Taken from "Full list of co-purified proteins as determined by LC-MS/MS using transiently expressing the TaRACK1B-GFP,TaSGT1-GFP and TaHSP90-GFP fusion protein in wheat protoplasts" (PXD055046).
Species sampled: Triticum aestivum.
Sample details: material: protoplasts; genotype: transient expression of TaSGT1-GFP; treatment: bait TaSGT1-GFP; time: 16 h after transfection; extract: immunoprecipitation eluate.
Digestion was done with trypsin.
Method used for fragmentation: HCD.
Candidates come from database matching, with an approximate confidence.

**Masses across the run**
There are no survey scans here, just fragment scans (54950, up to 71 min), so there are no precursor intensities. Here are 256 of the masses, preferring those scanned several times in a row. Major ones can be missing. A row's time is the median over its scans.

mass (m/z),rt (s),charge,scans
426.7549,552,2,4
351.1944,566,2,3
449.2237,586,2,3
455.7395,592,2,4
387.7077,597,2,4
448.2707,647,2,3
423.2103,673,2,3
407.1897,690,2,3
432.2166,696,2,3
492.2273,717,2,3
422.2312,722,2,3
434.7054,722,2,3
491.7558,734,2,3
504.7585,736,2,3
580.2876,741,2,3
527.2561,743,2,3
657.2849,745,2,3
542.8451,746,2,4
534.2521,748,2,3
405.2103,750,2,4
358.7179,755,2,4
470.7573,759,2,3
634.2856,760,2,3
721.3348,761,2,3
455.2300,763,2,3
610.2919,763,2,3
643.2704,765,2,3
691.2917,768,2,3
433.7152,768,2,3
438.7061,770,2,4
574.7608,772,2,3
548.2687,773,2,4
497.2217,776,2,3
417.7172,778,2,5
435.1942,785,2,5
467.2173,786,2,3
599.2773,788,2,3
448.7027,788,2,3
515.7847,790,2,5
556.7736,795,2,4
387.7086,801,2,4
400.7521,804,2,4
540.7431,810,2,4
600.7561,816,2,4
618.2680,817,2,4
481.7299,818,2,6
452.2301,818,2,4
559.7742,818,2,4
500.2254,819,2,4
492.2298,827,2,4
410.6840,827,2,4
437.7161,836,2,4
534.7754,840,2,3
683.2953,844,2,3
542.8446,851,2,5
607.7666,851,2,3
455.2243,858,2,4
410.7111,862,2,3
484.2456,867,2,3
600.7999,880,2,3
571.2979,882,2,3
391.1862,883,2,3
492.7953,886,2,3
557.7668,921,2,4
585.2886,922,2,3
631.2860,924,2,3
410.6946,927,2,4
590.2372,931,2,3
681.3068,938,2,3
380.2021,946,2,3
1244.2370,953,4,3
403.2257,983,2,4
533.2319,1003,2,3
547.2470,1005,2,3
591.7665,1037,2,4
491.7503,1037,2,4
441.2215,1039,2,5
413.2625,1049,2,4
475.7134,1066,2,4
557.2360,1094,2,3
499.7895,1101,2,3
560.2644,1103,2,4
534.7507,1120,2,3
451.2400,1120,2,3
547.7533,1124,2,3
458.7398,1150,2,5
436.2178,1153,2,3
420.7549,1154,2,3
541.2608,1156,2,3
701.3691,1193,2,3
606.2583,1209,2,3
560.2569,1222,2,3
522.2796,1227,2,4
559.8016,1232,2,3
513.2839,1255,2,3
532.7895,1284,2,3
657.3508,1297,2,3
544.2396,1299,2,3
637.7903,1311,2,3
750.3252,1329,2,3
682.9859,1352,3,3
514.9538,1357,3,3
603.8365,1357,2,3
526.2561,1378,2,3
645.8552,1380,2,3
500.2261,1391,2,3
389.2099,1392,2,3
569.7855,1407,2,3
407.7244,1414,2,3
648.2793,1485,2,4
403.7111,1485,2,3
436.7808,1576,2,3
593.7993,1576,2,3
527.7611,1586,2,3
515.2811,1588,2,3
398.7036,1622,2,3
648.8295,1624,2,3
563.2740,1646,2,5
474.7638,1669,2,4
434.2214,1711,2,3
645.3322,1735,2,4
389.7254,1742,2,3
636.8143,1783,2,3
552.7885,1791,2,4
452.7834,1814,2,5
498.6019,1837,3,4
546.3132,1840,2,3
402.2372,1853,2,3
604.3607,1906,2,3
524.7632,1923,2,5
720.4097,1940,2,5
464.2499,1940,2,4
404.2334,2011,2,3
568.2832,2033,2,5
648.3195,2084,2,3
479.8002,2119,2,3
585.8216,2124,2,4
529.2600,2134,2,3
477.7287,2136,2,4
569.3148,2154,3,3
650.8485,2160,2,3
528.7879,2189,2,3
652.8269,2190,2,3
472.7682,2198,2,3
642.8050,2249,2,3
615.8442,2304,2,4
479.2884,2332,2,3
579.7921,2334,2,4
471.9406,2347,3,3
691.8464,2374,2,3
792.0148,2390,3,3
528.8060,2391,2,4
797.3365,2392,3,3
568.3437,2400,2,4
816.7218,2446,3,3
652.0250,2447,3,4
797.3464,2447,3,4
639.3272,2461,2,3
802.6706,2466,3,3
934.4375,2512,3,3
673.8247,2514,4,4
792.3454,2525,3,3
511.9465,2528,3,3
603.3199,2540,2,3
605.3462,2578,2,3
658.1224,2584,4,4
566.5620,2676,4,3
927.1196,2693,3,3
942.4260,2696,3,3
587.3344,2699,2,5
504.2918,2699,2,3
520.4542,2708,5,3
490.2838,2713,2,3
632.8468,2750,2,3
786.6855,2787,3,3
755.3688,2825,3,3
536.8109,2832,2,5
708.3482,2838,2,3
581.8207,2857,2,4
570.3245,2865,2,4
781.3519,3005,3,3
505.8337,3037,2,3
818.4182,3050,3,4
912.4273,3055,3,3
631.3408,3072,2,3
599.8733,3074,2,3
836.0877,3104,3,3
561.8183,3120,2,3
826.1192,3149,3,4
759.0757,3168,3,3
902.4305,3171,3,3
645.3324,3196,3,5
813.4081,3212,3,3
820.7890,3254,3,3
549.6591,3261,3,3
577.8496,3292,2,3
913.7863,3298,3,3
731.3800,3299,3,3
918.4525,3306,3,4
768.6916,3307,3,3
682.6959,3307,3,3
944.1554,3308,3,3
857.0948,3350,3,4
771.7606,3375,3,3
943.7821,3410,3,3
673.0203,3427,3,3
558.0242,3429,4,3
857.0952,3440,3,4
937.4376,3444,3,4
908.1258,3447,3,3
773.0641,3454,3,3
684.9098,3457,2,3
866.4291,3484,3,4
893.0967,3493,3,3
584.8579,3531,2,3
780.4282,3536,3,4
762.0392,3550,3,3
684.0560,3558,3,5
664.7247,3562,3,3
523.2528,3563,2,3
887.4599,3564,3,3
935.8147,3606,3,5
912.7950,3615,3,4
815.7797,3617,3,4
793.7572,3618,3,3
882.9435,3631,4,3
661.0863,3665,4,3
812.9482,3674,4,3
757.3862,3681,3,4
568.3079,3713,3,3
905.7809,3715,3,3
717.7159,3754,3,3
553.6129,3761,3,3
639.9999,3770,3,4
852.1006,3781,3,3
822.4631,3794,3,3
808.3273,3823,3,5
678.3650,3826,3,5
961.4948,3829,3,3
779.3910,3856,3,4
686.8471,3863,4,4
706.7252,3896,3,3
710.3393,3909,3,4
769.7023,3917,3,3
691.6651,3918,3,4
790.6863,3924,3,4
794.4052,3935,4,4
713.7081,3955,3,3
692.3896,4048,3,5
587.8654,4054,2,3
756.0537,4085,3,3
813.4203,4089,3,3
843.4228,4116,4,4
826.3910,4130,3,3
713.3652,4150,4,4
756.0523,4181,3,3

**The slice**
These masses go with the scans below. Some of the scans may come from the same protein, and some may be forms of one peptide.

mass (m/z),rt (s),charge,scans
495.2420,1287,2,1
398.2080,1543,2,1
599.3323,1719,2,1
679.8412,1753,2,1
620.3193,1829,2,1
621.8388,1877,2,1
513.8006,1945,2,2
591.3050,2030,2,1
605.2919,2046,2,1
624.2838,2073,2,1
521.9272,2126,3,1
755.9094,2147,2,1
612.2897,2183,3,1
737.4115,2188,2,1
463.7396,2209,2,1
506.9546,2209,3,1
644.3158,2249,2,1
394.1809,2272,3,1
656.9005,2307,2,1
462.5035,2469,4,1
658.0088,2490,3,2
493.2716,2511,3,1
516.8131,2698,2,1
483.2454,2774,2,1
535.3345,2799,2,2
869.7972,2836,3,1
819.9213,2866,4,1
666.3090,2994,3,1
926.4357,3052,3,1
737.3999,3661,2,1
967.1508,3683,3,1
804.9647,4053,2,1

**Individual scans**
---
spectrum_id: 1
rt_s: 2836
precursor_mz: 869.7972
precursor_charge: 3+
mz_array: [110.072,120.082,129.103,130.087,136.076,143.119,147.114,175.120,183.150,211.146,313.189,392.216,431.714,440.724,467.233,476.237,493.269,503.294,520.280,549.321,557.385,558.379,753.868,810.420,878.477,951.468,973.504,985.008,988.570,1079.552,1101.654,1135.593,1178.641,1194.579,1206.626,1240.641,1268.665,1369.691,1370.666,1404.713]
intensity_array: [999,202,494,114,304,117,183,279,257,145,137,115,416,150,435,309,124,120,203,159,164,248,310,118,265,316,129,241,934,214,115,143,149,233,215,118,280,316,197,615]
Matches:
  AALGVHLSAYEQEHLPATILTGTSK - 0.90
What each peak is: imm. H 110.072; y1-H2O 129.103; y1-NH3 130.087; imm. Y 136.076; y1 147.114; int. LP-CO 183.150; int. LP 211.146; b4 313.189; y4 392.216; y5-NH3 476.237; y5 493.269; b6 549.321; b14++ 753.868; b15++ 810.420; y18++ 973.504; y10 988.570; y11 1101.654; b23-H2O++ 1178.641; b12 1240.641; y24++ 1268.665; b13 1369.691

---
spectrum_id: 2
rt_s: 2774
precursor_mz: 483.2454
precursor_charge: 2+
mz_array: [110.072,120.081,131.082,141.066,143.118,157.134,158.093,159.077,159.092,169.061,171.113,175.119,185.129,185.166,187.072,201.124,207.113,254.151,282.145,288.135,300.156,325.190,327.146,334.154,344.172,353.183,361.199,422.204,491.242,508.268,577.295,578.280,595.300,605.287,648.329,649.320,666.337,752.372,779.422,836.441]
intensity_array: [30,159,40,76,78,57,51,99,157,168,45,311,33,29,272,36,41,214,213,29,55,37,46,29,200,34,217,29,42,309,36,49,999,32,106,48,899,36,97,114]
Matches:
  EGLAYAWR - 0.99
What each peak is: int. GL-CO 143.118; int. LA-CO 157.134; y1-NH3 158.093; a2 159.077; imm. W 159.092; b2-H2O 169.061; int. GL 171.113; y1 175.119; int. LA 185.129; b2 187.072; b3-H2O 282.145; b3 300.156; y2-NH3 344.172; b4-H2O 353.183; y2 361.199; y4 595.300; y5 666.337; y6 779.422; y7 836.441

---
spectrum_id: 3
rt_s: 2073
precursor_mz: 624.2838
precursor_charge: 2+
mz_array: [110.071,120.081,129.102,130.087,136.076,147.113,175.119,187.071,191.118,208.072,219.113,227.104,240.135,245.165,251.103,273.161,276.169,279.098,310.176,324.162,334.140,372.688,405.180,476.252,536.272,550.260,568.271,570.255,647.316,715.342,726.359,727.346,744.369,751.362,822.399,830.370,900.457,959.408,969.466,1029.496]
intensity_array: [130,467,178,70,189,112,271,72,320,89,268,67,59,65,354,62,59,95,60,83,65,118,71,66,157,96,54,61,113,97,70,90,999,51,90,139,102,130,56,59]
Matches:
  DYFANTPEYK - 0.99
What each peak is: imm. F 120.081; y1-H2O 129.102; y1-NH3 130.087; imm. Y 136.076; y1 147.113; a2 251.103; b2 279.098; y2 310.176; y4 536.272; y6 751.362; y7 822.399; y8 969.466
Probably mixed in: AFEGVPPPYDR/2 at m/z 624.31, with y1 175.119; b2 219.113; b4 405.180; y4 550.260; y5 647.316; y6 744.369; y8 900.457; y9 1029.496

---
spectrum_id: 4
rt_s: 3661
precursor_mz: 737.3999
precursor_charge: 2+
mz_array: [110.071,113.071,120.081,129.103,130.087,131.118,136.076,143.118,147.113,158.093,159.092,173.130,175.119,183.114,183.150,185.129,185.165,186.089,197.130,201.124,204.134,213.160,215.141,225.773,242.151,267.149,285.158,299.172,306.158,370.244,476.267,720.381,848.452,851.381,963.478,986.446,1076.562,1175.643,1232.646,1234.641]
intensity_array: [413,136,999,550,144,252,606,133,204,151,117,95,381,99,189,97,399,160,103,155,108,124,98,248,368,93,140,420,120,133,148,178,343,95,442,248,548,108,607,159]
Matches:
  IQGVIDQMIAVMR - 0.99
What each peak is: y1-NH3 158.093; y1 175.119; b2 242.151; int. QGV 285.158; b3 299.172; y2 306.158; y4 476.267; y7 848.452; y8 963.478; y9 1076.562; y11 1232.646

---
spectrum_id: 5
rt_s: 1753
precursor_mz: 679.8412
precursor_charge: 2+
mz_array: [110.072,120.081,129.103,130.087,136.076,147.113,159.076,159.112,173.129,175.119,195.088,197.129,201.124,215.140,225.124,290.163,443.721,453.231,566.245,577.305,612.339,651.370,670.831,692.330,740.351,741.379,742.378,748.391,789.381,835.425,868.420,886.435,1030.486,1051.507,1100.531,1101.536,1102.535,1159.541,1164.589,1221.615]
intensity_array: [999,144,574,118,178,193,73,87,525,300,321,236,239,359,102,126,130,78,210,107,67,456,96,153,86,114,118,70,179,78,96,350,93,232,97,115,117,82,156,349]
Matches:
  HGLSESESFPLR - 0.99
What each peak is: imm. H 110.072; imm. F 120.081; y1 175.119; b2 195.088; b3-H2O 290.163; parent-H2O++ 670.831; y6 748.391; y7 835.425; y9 1051.507; y10 1164.589; y11 1221.615
Probably mixed in: TVEGSPPDGMELK/2 at m/z 680.33, with y1 147.113; b2 201.124; y5 577.305; y6 692.330; y7 789.381; y8 886.435; y10 1030.486

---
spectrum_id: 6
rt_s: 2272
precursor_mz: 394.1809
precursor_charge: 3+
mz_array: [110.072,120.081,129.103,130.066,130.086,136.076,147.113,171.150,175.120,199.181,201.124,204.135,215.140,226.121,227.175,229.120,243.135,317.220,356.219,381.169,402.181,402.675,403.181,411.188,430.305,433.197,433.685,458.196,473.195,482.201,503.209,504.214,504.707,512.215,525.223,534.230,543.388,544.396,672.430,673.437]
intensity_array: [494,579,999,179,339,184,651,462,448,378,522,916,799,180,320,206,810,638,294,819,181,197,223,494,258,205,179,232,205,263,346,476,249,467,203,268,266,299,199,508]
Matches: not identified

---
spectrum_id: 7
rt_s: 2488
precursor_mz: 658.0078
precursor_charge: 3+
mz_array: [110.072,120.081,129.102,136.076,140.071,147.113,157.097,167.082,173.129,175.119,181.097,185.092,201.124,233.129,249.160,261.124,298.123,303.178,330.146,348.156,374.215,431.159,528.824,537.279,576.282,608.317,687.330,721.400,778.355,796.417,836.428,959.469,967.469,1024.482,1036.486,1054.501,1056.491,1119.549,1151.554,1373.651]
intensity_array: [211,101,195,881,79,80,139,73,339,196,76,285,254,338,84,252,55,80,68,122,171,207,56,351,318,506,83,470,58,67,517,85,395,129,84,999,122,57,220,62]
Matches:
  SIVVTVN[Deamidated]GEIYNHEQLR - 0.65
What each peak is: imm. H 110.072; imm. Y 136.076; a2 173.129; y1 175.119; b2 201.124; y11++ 687.330; y6 796.417; y7 959.469; y11 1373.651

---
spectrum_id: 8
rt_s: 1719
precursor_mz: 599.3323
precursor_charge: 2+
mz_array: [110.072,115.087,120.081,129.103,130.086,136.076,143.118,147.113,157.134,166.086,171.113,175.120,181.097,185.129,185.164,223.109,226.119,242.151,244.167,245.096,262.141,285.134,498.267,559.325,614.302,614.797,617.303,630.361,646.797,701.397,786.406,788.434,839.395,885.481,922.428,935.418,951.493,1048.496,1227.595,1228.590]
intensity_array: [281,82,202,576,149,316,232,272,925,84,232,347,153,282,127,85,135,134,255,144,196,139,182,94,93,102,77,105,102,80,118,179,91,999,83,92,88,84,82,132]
Matches:
  LAQPSAAALAER - 0.99
What each peak is: a2 157.134; y1 175.120; b2 185.129; y10-H2O++ 498.267; y5 559.325; y6 630.361; y7 701.397; y8 788.434; y9 885.481

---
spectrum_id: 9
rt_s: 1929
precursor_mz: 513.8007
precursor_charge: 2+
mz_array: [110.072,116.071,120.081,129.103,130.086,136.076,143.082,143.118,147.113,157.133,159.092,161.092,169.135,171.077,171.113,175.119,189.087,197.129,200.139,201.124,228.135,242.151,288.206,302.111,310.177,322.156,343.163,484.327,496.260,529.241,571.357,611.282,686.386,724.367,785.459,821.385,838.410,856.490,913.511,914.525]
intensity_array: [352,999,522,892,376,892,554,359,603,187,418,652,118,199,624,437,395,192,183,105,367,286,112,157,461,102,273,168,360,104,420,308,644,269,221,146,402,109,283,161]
Matches:
  LGAVDSPIVR - 0.99
What each peak is: a2 143.118; b2 171.113; y1 175.119; int. GAV 228.135; b3 242.151; int. GAVD 343.163; y4 484.327; y5 571.357; y6 686.386; y7 785.459; y8 856.490; y9 913.511
Probably mixed in: STNLDWYK/2 at m/z 513.75, with y1 147.113; b2 189.087; y2 310.177; y3 496.260; y4 611.282; y5 724.367; y6 838.410

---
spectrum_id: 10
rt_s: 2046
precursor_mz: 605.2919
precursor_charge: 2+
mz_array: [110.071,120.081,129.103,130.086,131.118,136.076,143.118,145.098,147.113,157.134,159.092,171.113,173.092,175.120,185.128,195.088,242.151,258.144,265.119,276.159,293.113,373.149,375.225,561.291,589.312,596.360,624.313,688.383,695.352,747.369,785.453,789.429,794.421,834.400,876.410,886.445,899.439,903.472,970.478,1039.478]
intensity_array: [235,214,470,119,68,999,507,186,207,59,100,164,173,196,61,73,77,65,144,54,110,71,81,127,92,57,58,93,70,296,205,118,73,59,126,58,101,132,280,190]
Matches:
  AVYEWGEVEK - 0.99
What each peak is: y1-H2O 129.103; y1-NH3 130.086; imm. Y 136.076; a2 143.118; y1 147.113; imm. W 159.092; b2 171.113; y2-H2O 258.144; int. YE-CO 265.119; y2 276.159; int. YE 293.113; int. EWG 373.149; y3 375.225; y5 561.291; y6 747.369; y7 876.410; y8 1039.478

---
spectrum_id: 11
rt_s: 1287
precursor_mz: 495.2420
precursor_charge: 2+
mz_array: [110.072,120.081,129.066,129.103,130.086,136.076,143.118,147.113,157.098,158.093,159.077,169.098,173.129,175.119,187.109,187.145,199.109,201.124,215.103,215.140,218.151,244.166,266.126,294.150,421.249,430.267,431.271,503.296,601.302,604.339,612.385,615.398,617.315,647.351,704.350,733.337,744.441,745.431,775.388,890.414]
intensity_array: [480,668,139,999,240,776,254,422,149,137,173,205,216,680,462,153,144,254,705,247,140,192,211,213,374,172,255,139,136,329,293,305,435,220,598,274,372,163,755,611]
Matches:
  VDASGWQAR - 0.99
What each peak is: y1-NH3 158.093; y1 175.119; a2 187.109; b2 215.103; y5 617.315; y6 704.350; y7 775.388; y8 890.414

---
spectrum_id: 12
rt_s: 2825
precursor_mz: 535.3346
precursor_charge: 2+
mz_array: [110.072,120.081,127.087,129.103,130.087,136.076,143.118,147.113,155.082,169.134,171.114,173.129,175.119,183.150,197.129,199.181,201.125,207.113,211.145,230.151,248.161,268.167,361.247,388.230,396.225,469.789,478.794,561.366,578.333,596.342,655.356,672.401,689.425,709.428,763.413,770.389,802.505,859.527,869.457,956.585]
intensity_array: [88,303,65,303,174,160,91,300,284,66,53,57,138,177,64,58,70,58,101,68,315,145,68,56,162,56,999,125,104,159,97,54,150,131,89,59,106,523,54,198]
Matches:
  IPGLQSLITK - 0.99
What each peak is: int. PG-CO 127.087; y1-H2O 129.103; y1-NH3 130.087; int. GL-CO 143.118; y1 147.113; int. PG 155.082; int. GL 171.114; int. SL-CO 173.129; a2 183.150; int. SL 201.125; b2 211.145; y2-H2O 230.151; y2 248.161; b3 268.167; y3 361.247; int. PGLQ 396.225; y9-H2O++ 469.789; y9++ 478.794; y5 561.366; b6-H2O 578.333; b6 596.342; y6-NH3 672.401; y6 689.425; b7 709.428; y7 802.505; y8 859.527; y9 956.585

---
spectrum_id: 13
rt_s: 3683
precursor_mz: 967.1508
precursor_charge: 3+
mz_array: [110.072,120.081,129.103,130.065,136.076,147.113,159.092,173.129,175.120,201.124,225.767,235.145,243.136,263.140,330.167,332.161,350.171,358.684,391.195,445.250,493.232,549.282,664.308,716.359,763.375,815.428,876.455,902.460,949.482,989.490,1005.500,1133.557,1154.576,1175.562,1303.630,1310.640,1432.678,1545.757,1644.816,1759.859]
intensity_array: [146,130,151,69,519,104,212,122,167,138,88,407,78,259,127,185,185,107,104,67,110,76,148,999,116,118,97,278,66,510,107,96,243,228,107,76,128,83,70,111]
Matches:
  VYSLEPSNIHDVIEQWSSVPVESER - 0.90
What each peak is: imm. H 110.072; imm. Y 136.076; imm. W 159.092; int. SL-CO 173.129; y1 175.120; int. SL 201.124; a2 235.145; int. LE 243.136; b2 263.140; int. SLE 330.167; b3-H2O 332.161; b3 350.171; y6++ 358.684; y3 391.195; b4-H2O 445.250; int. YSLE 493.232; int. PSNIH 549.282; int. PSNIHD 664.308; y6 716.359; y7 815.428; y8 902.460; y9 989.490; y17++ 1005.500; y20++ 1154.576; y10 1175.562; y11 1303.630; y23-NH3++ 1310.640; y12 1432.678; y13 1545.757; y14 1644.816; y15 1759.859

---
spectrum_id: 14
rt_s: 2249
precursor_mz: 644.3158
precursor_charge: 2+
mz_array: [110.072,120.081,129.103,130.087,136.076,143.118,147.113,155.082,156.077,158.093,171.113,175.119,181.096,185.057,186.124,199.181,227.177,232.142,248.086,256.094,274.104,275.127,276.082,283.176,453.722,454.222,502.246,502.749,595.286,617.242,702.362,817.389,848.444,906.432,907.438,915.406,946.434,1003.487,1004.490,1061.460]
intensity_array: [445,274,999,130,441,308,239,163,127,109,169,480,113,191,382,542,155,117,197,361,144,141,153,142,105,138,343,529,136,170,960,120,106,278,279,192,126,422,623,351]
Matches:
  LLDEDPAVMER - 0.99
What each peak is: y1-NH3 158.093; y1 175.119; a2 199.181; b2 227.177; y6 702.362; y7 817.389; y8 946.434; y9 1061.460

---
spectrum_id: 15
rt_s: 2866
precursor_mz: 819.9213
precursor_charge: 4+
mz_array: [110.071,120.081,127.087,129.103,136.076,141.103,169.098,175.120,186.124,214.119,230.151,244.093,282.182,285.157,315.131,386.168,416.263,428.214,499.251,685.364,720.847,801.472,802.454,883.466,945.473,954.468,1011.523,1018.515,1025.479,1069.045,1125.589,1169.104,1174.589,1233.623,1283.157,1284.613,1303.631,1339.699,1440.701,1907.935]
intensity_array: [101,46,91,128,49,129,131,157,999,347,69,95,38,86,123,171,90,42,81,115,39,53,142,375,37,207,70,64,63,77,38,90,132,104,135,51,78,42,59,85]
Matches: unidentified

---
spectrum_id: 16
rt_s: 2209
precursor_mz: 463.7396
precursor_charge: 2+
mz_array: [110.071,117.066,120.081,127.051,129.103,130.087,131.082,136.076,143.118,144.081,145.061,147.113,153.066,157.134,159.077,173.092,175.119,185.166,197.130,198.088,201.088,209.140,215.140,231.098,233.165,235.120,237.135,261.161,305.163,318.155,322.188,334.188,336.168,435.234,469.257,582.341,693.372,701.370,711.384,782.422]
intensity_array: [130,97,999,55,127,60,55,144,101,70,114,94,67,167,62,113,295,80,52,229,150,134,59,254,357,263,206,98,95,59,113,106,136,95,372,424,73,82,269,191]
Matches:
  GSAEIFFR - 0.99
What each peak is: a2 117.066; imm. F 120.081; b2-H2O 127.051; int. SA-CO 131.082; b2 145.061; int. SA 159.077; int. AE-CO 173.092; y1 175.119; b3-H2O 198.088; int. AE 201.088; int. IF-CO 233.165; int. IF 261.161; y2-NH3 305.163; y2 322.188; y7++ 435.234; y3 469.257; y4 582.341; y5-H2O 693.372; y5 711.384; y6 782.422

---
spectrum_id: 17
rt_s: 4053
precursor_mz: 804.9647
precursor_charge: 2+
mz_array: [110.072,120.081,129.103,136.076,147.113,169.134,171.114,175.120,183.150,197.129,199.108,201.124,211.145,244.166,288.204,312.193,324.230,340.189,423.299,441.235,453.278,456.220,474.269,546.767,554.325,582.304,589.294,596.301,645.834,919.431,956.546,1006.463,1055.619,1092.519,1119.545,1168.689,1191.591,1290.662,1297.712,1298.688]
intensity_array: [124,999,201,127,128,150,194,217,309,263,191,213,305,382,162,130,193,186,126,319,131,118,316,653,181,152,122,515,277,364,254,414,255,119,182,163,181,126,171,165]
Matches:
  TPLELVQEVLAATPK - 0.99
What each peak is: y1-H2O 129.103; y1 147.113; a2 171.114; b2 199.108; y2 244.166; b3 312.193; int. PLE 340.189; b4 441.235; b5 554.325; y9 956.546; y10 1055.619; y11 1168.689
Probably mixed in: LTGHGHFVQDVVISSDGQFALSGSWDGELR/4 at m/z 804.40, with y1 175.120; y2 288.204; y4 474.269; y5 589.294; y8 919.431; y9 1006.463; b10 1092.519; y10 1119.545; b11 1191.591; b12 1290.662

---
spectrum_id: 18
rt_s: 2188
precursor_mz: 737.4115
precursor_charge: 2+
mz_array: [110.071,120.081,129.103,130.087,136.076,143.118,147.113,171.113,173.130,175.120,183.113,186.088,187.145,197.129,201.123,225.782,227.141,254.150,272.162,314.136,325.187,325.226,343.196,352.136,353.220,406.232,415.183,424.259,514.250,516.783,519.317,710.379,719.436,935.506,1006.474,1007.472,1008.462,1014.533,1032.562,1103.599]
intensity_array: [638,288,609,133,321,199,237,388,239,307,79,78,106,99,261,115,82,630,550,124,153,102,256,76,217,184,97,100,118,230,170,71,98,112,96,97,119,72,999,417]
Matches:
  VATVAPTDTVLTASK - 0.99
What each peak is: y1-H2O 129.103; y1-NH3 130.087; a2 143.118; y1 147.113; b2 171.113; int. TV-CO 173.130; int. TV-H2O 183.113; int. TV 201.123; b3-H2O 254.150; b3 272.162; int. PTD 314.136; int. ATVA 343.196; b4-H2O 353.220; y4 406.232; int. PTDT 415.183; b5-H2O 424.259; int. PTDTV 514.250; y10++ 516.783; y5 519.317; y7 719.436; y9 935.506; y10 1032.562; y11 1103.599

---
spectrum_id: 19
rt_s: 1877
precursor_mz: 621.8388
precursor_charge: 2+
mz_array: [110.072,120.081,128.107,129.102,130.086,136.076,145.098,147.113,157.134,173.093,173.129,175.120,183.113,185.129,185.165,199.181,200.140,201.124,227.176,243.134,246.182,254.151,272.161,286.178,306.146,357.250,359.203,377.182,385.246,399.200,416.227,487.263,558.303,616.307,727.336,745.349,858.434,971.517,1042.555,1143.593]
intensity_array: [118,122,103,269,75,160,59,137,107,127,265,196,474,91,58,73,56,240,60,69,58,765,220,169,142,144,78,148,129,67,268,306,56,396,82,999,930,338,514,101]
Matches:
  VTALIEEAGPSR - 0.99
What each peak is: int. TA-CO 145.098; int. AL-CO 157.134; int. TA 173.093; a2 173.129; y1 175.120; b2-H2O 183.113; int. AL 185.129; int. LI-CO 199.181; b2 201.124; int. LI 227.176; int. IE 243.134; b3-H2O 254.151; b3 272.161; int. TAL 286.178; a4 357.250; y3 359.203; b4 385.246; y4-NH3 399.200; y4 416.227; y5 487.263; y6 616.307; y7-H2O 727.336; y7 745.349; y8 858.434; y9 971.517; y10 1042.555; y11 1143.593

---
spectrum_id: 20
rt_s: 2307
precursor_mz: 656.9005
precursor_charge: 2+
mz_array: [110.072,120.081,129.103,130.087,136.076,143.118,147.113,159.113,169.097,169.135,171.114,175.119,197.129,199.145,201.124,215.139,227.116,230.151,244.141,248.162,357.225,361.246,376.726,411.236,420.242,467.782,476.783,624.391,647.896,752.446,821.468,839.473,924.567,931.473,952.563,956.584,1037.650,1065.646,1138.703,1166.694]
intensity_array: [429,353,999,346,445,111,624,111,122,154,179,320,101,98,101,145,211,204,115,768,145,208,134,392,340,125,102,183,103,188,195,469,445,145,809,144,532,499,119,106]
Relative to scan 12, this peptide measures about 243.13 Da heavier. Shared peaks include that scan's y1, y2, y3 and y9. Shifted by that mass: scan 12's b6 to 839.473 (b8 here), b7 to 952.563 (b9 here).
Matches:
  SRIPGLQSLITK - 0.99
What each peak is: y1-H2O 129.103; y1-NH3 130.087; int. GL-CO 143.118; y1 147.113; int. GL 171.114; int. IT-H2O 197.129; int. SL 201.124; int. IT 215.139; b2-NH3 227.116; y2-H2O 230.151; b2 244.141; y2 248.162; b3 357.225; y3 361.246; b7++ 376.726; b8-H2O++ 411.236; b8++ 420.242; b9-H2O++ 467.782; b9++ 476.783; b6 624.391; parent-H2O++ 647.896; b7 752.446; b8-H2O 821.468; b8 839.473; a9 924.567; b9 952.563; y9 956.584; a10 1037.650; b10 1065.646; a11 1138.703; b11 1166.694

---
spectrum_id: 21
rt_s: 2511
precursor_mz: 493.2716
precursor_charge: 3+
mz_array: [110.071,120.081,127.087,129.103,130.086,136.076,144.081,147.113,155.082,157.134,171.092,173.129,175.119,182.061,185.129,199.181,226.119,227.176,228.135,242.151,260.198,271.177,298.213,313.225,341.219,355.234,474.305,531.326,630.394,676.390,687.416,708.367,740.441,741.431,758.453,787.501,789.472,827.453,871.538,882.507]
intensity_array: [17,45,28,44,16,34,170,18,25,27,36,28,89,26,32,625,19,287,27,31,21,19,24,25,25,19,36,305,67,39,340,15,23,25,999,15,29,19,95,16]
Matches:
  GPAEAAVDTVHGILK - 0.90
What each peak is: imm. H 110.071; a2 127.087; y1-H2O 129.103; y1-NH3 130.086; y1 147.113; b2 155.082; b3 226.119; y2 260.198; y8 882.507

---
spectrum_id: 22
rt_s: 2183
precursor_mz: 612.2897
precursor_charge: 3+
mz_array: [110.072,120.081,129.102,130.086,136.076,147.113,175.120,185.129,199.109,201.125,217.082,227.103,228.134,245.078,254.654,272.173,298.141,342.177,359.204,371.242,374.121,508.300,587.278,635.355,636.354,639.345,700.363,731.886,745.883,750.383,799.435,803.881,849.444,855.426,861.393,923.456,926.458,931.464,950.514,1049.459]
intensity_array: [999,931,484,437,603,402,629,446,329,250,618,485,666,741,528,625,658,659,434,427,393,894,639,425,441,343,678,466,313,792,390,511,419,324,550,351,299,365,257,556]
Matches:
  IDGDREYAEFMHVPR - 0.99
What each peak is: imm. H 110.072; imm. F 120.081; imm. Y 136.076; y1 175.120; a2 201.125; y4++ 254.654; y2 272.173; y3 371.242; y4 508.300; y5 639.345; y13++ 803.881; y14++ 861.393; b9 1049.459
Probably mixed in: DEEVDYLPSR/2 at m/z 611.78, with b2 245.078; y3 359.204; b3 374.121; y5 635.355; y6 750.383

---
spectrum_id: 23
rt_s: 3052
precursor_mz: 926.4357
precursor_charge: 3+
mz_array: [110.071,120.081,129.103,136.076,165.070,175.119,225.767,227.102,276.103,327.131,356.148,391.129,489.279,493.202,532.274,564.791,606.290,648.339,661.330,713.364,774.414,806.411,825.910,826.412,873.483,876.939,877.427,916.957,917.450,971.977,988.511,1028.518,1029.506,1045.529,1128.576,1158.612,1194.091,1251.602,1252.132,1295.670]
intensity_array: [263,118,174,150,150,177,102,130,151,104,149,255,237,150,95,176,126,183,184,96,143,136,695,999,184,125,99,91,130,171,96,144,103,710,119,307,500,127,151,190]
Matches:
  M[Oxidation]QDPSFIEESQLIDVREPDEVER - 0.90
What each peak is: imm. F 120.081; y1 175.119; b2 276.103; b3-CH4SO 327.131; b3 391.129; y4 532.274; y9++ 564.791; y22+++ 877.427; y16++ 971.977; y17++ 1028.518; y8 1029.506; y9 1128.576; y20++ 1194.091; y21++ 1251.602

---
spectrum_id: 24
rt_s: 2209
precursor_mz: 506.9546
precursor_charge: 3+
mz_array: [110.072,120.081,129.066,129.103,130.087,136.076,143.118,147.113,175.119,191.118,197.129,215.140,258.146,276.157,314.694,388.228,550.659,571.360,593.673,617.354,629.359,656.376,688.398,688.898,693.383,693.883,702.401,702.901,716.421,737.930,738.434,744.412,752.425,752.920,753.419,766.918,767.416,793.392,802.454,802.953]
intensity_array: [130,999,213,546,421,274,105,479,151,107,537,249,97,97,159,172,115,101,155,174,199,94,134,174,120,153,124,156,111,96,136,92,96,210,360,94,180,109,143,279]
Matches:
  KREEIFVDIIEK - 0.90
What each peak is: imm. F 120.081; y1-H2O 129.103; y1-NH3 130.087; y1 147.113; y2-H2O 258.146; y2 276.157; y5 617.354; b5 656.376; y6 716.421

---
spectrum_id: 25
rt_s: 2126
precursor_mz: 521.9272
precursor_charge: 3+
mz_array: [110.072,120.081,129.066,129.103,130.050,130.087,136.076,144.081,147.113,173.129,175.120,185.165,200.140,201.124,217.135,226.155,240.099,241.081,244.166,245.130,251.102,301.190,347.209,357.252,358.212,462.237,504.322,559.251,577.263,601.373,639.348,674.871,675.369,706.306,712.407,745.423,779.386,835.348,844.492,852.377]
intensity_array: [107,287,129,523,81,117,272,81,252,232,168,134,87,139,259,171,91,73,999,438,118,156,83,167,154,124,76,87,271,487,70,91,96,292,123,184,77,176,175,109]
Matches:
  KAFDDEEQPFLPK - 0.99
What each peak is: imm. F 120.081; y1-H2O 129.103; y1-NH3 130.087; y1 147.113; b2 200.140; int. PF-CO 217.135; y2-H2O 226.155; y2 244.166; int. PF 245.130; y5++ 301.190; b3 347.209; y3 357.252; int. PFL 358.212; b4 462.237; y4 504.322; b5-H2O 559.251; b5 577.263; y5 601.373; b6 706.306; y6-NH3 712.407; b7 835.348

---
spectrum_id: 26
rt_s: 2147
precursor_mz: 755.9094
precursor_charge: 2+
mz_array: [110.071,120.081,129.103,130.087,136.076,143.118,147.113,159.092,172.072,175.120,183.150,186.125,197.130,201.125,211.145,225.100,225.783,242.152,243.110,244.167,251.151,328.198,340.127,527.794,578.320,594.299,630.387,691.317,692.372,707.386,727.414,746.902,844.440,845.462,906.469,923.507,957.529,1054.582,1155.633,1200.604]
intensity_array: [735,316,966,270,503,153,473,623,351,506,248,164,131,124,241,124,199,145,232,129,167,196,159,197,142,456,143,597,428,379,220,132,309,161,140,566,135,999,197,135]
Matches:
  AGGGLTPLHIAAGYGR - 0.99
What each peak is: imm. H 110.071; imm. Y 136.076; int. GGG 172.072; y1 175.120; int. PL-CO 183.150; int. PL 211.145; b4-H2O 225.100; b4 243.110; int. LH 251.151; y10++ 527.794; y11++ 578.320; y6 594.299; y7 707.386; parent-H2O++ 746.902; y8 844.440; y9 957.529; y10 1054.582; y11 1155.633

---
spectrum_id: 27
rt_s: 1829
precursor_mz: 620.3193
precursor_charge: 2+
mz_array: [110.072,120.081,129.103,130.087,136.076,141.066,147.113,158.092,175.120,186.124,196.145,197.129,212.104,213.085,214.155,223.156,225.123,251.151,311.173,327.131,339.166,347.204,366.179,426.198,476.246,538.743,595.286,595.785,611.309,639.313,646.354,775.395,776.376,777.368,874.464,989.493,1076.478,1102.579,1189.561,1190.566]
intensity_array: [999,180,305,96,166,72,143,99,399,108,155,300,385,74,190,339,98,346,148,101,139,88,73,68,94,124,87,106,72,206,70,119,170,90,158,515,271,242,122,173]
Matches:
  HLDVEVSGLDR - 0.99
What each peak is: imm. H 110.072; y1-NH3 158.092; y1 175.120; a2 223.156; b2 251.151; b3 366.179; y6 646.354; y7 775.395; y8 874.464; y9 989.493; y10 1102.579

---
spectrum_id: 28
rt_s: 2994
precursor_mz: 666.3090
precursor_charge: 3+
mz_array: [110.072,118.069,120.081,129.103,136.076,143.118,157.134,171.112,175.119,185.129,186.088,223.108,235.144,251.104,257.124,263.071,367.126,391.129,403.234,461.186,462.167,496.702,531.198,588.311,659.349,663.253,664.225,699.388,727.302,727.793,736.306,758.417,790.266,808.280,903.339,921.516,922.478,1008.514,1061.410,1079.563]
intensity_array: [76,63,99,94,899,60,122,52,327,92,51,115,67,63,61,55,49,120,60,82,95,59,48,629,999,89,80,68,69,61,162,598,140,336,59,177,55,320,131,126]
Matches:
  LAIIDPASGDQPLYNEDK, carrying a calcium ion in place of two protons (+37.947 Da) at an undetermined site - 0.35
What each peak is: y1-H2O 129.103; imm. Y 136.076; a2 157.134; b2 185.129; y13-H2O++ 727.302; y13-NH3++ 727.793; y13++ 736.306

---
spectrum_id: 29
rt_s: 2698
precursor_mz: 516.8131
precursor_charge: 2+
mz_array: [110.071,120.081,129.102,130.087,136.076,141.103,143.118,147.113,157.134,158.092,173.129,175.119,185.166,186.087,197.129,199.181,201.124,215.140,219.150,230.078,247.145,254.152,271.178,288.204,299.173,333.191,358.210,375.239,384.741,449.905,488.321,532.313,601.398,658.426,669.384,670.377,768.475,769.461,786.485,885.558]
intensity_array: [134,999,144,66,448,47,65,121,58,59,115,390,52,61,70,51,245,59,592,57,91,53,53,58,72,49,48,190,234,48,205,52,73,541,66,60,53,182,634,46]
Matches:
  FVQGIISLR - 0.99
What each peak is: imm. F 120.081; y1-NH3 158.092; int. IS-CO 173.129; y1 175.119; int. QG 186.087; int. IS 201.124; a2 219.150; b2 247.145; y2-NH3 271.178; y2 288.204; int. QGI 299.173; y3-NH3 358.210; y3 375.239; y7-H2O++ 384.741; y4 488.321; y5 601.398; y6 658.426; y7-H2O 768.475; y7-NH3 769.461; y7 786.485; y8 885.558

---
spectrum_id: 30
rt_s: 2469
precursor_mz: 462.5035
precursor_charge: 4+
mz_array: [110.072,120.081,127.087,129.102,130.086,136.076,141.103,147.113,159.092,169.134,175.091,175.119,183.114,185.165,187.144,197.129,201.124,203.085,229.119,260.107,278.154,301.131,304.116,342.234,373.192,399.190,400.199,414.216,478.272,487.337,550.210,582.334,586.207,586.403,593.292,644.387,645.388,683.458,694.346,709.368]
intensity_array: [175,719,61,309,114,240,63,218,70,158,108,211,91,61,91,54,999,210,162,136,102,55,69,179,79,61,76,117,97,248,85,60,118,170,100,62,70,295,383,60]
Matches:
  IYHVFDNQFPVAIKR - 0.90
What each peak is: imm. H 110.072; imm. F 120.081; imm. Y 136.076; y1 175.119; y6++ 342.234; int. YHV 400.199; b3 414.216; y4 487.337; y5 586.403; y6 683.458

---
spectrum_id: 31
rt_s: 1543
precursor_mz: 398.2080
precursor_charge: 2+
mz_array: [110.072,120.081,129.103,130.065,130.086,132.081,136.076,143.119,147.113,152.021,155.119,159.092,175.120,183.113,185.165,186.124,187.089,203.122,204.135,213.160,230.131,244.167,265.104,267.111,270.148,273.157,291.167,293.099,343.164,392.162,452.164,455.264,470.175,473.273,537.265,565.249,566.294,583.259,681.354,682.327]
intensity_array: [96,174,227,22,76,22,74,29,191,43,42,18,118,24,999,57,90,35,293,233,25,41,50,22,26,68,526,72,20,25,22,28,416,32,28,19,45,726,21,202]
Matches: unknown

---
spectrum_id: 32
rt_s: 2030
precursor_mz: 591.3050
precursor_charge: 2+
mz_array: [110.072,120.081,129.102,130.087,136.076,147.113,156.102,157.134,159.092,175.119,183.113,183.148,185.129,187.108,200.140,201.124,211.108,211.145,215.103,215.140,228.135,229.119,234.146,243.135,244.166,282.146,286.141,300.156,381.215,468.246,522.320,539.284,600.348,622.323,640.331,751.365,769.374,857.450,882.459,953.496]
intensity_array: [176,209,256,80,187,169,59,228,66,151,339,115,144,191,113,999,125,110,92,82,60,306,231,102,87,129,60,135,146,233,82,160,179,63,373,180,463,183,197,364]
Matches:
  EVALETASFSK - 0.99
What each peak is: imm. F 120.081; y1-H2O 129.102; y1-NH3 130.087; y1 147.113; int. AL-CO 157.134; int. AL 185.129; a2 201.124; b2-H2O 211.108; int. LE-CO 215.140; b2 229.119; y2 234.146; int. LE 243.135; b3-H2O 282.146; b3 300.156; y3 381.215; y4 468.246; y5 539.284; y6-H2O 622.323; y6 640.331; y7-H2O 751.365; y7 769.374; y8 882.459; y9 953.496

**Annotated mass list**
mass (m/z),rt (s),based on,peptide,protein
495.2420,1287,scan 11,VDASGWQAR,Peptide deformylase (A0A9R1JU12)
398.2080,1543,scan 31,unknown,-
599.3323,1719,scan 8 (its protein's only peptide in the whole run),LAQPSAAALAER,plant cystathionine gamma-synthase (A0A3B6HWV4) (rests on one peptide)
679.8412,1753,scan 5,HGLSESESFPLR,SET domain-containing protein (A0A3B6QHJ6)
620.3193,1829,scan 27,HLDVEVSGLDR,Peptide deformylase (A0A9R1JU12)
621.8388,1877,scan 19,VTALIEEAGPSR,MHD domain-containing protein (A0A9R1ECA8)
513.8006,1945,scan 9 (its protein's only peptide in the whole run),LGAVDSPIVR,CYTH domain-containing protein (A0A3B6RD95) (rests on one peptide)
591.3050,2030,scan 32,EVALETASFSK,Aminotransferase class I/classII large domain-containing protein (A0A9R1G9G9)
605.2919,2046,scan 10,AVYEWGEVEK,Chromo domain-containing protein (A0A3B6IY65)
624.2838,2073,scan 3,DYFANTPEYK,Dynamin-related protein 5A (W4ZS35)
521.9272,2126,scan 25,KAFDDEEQPFLPK,Asparagine synthetase [glutamine-hydrolyzing] (A0A9R1KL77)
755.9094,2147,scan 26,AGGGLTPLHIAAGYGR,Chromo domain-containing protein (A0A3B6IY65)
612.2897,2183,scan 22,IDGDREYAEFMHVPR,Dynamin-related protein 5A (W4ZS35)
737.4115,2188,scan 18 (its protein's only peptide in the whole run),VATVAPTDTVLTASK,CBS domain-containing protein (A0A3B6H1A2) (rests on one peptide)
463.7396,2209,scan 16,GSAEIFFR,MHD domain-containing protein (A0A9R1ECA8)
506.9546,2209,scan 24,KREEIFVDIIEK,MHD domain-containing protein (A0A9R1ECA8)
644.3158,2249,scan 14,LLDEDPAVMER,Dynamin-related protein 5A (W4ZS35)
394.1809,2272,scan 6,unknown,-
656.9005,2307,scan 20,SRIPGLQSLITK,Dynamin-related protein 5A (W4ZS35)
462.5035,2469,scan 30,IYHVFDNQFPVAIKR,Dynamin-related protein 5A (W4ZS35)
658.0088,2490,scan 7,SIVVTVN[Deamidated]GEIYNHEQLR (uncertain),"Asparagine synthetase [glutamine-hydrolyzing] (A0A9R1KL77), if the peptide is right"
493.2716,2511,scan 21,GPAEAAVDTVHGILK,Dynamin-related protein 5A (W4ZS35)
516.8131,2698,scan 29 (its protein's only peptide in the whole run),FVQGIISLR,CBS domain-containing protein (A0A7H4LI29) (rests on one peptide)
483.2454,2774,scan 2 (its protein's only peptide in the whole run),EGLAYAWR,Uncharacterized protein (A0A3B5ZXI2) (rests on one peptide)
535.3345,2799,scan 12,IPGLQSLITK,Dynamin-related protein 5A (W4ZS35)
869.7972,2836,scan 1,AALGVHLSAYEQEHLPATILTGTSK,Asparagine synthetase [glutamine-hydrolyzing] (A0A9R1KL77)
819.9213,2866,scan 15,unknown,-
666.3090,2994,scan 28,"LAIIDPASGDQPLYNEDK, carrying a calcium ion in place of two protons (+37.947 Da) at an undetermined site (only a guess)","Asparagine synthetase [glutamine-hydrolyzing] (A0A9R1KL77), if the peptide is right"
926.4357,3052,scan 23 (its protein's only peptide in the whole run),M[Oxidation]QDPSFIEESQLIDVREPDEVER,Peptidylprolyl isomerase (A0A9R1EAS6) (rests on one peptide)
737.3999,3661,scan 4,IQGVIDQMIAVMR,Peptide deformylase (A0A9R1JU12)
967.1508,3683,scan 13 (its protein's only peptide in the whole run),VYSLEPSNIHDVIEQWSSVPVESER,Auxin transport protein BIG (A0A3B6LKH6) (rests on one peptide)
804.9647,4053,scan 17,TPLELVQEVLAATPK,Chromo domain-containing protein (A0A3B6IY65)

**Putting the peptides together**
- Scans 1 and 25: 2 peptides of Asparagine synthetase [glutamine-hydrolyzing] (CFC21_065309, A0A9R1KL77). These scans cover residues 432-444 and 546-570 of its 586 residues. Scans 7 and 28 may belong here too.
- Scans 3, 12, 14, 20, 21, 22 and 30: 7 peptides of Dynamin-related protein 5A (LOC123183008, W4ZS35). These scans cover residues 79-93, 262-271, 296-307, 359-373, 419-433 and 574-584 of its 609 residues.
- Scans 4, 11 and 27: 3 peptides of Peptide deformylase (LOC123065402, A0A9R1JU12). These scans cover residues 98-110, 191-201 and 208-216 of its 258 residues.
- Scans 10, 17 and 26: 3 peptides of Chromo domain-containing protein (LOC123093610, A0A3B6IY65). These scans cover residues 197-212, 235-249 and 271-280 of its 393 residues.
- Scans 16, 19 and 24: 3 peptides of MHD domain-containing protein (CFC21_022432, A0A9R1ECA8). These scans cover residues 27-34, 182-193 and 302-313 of its 451 residues.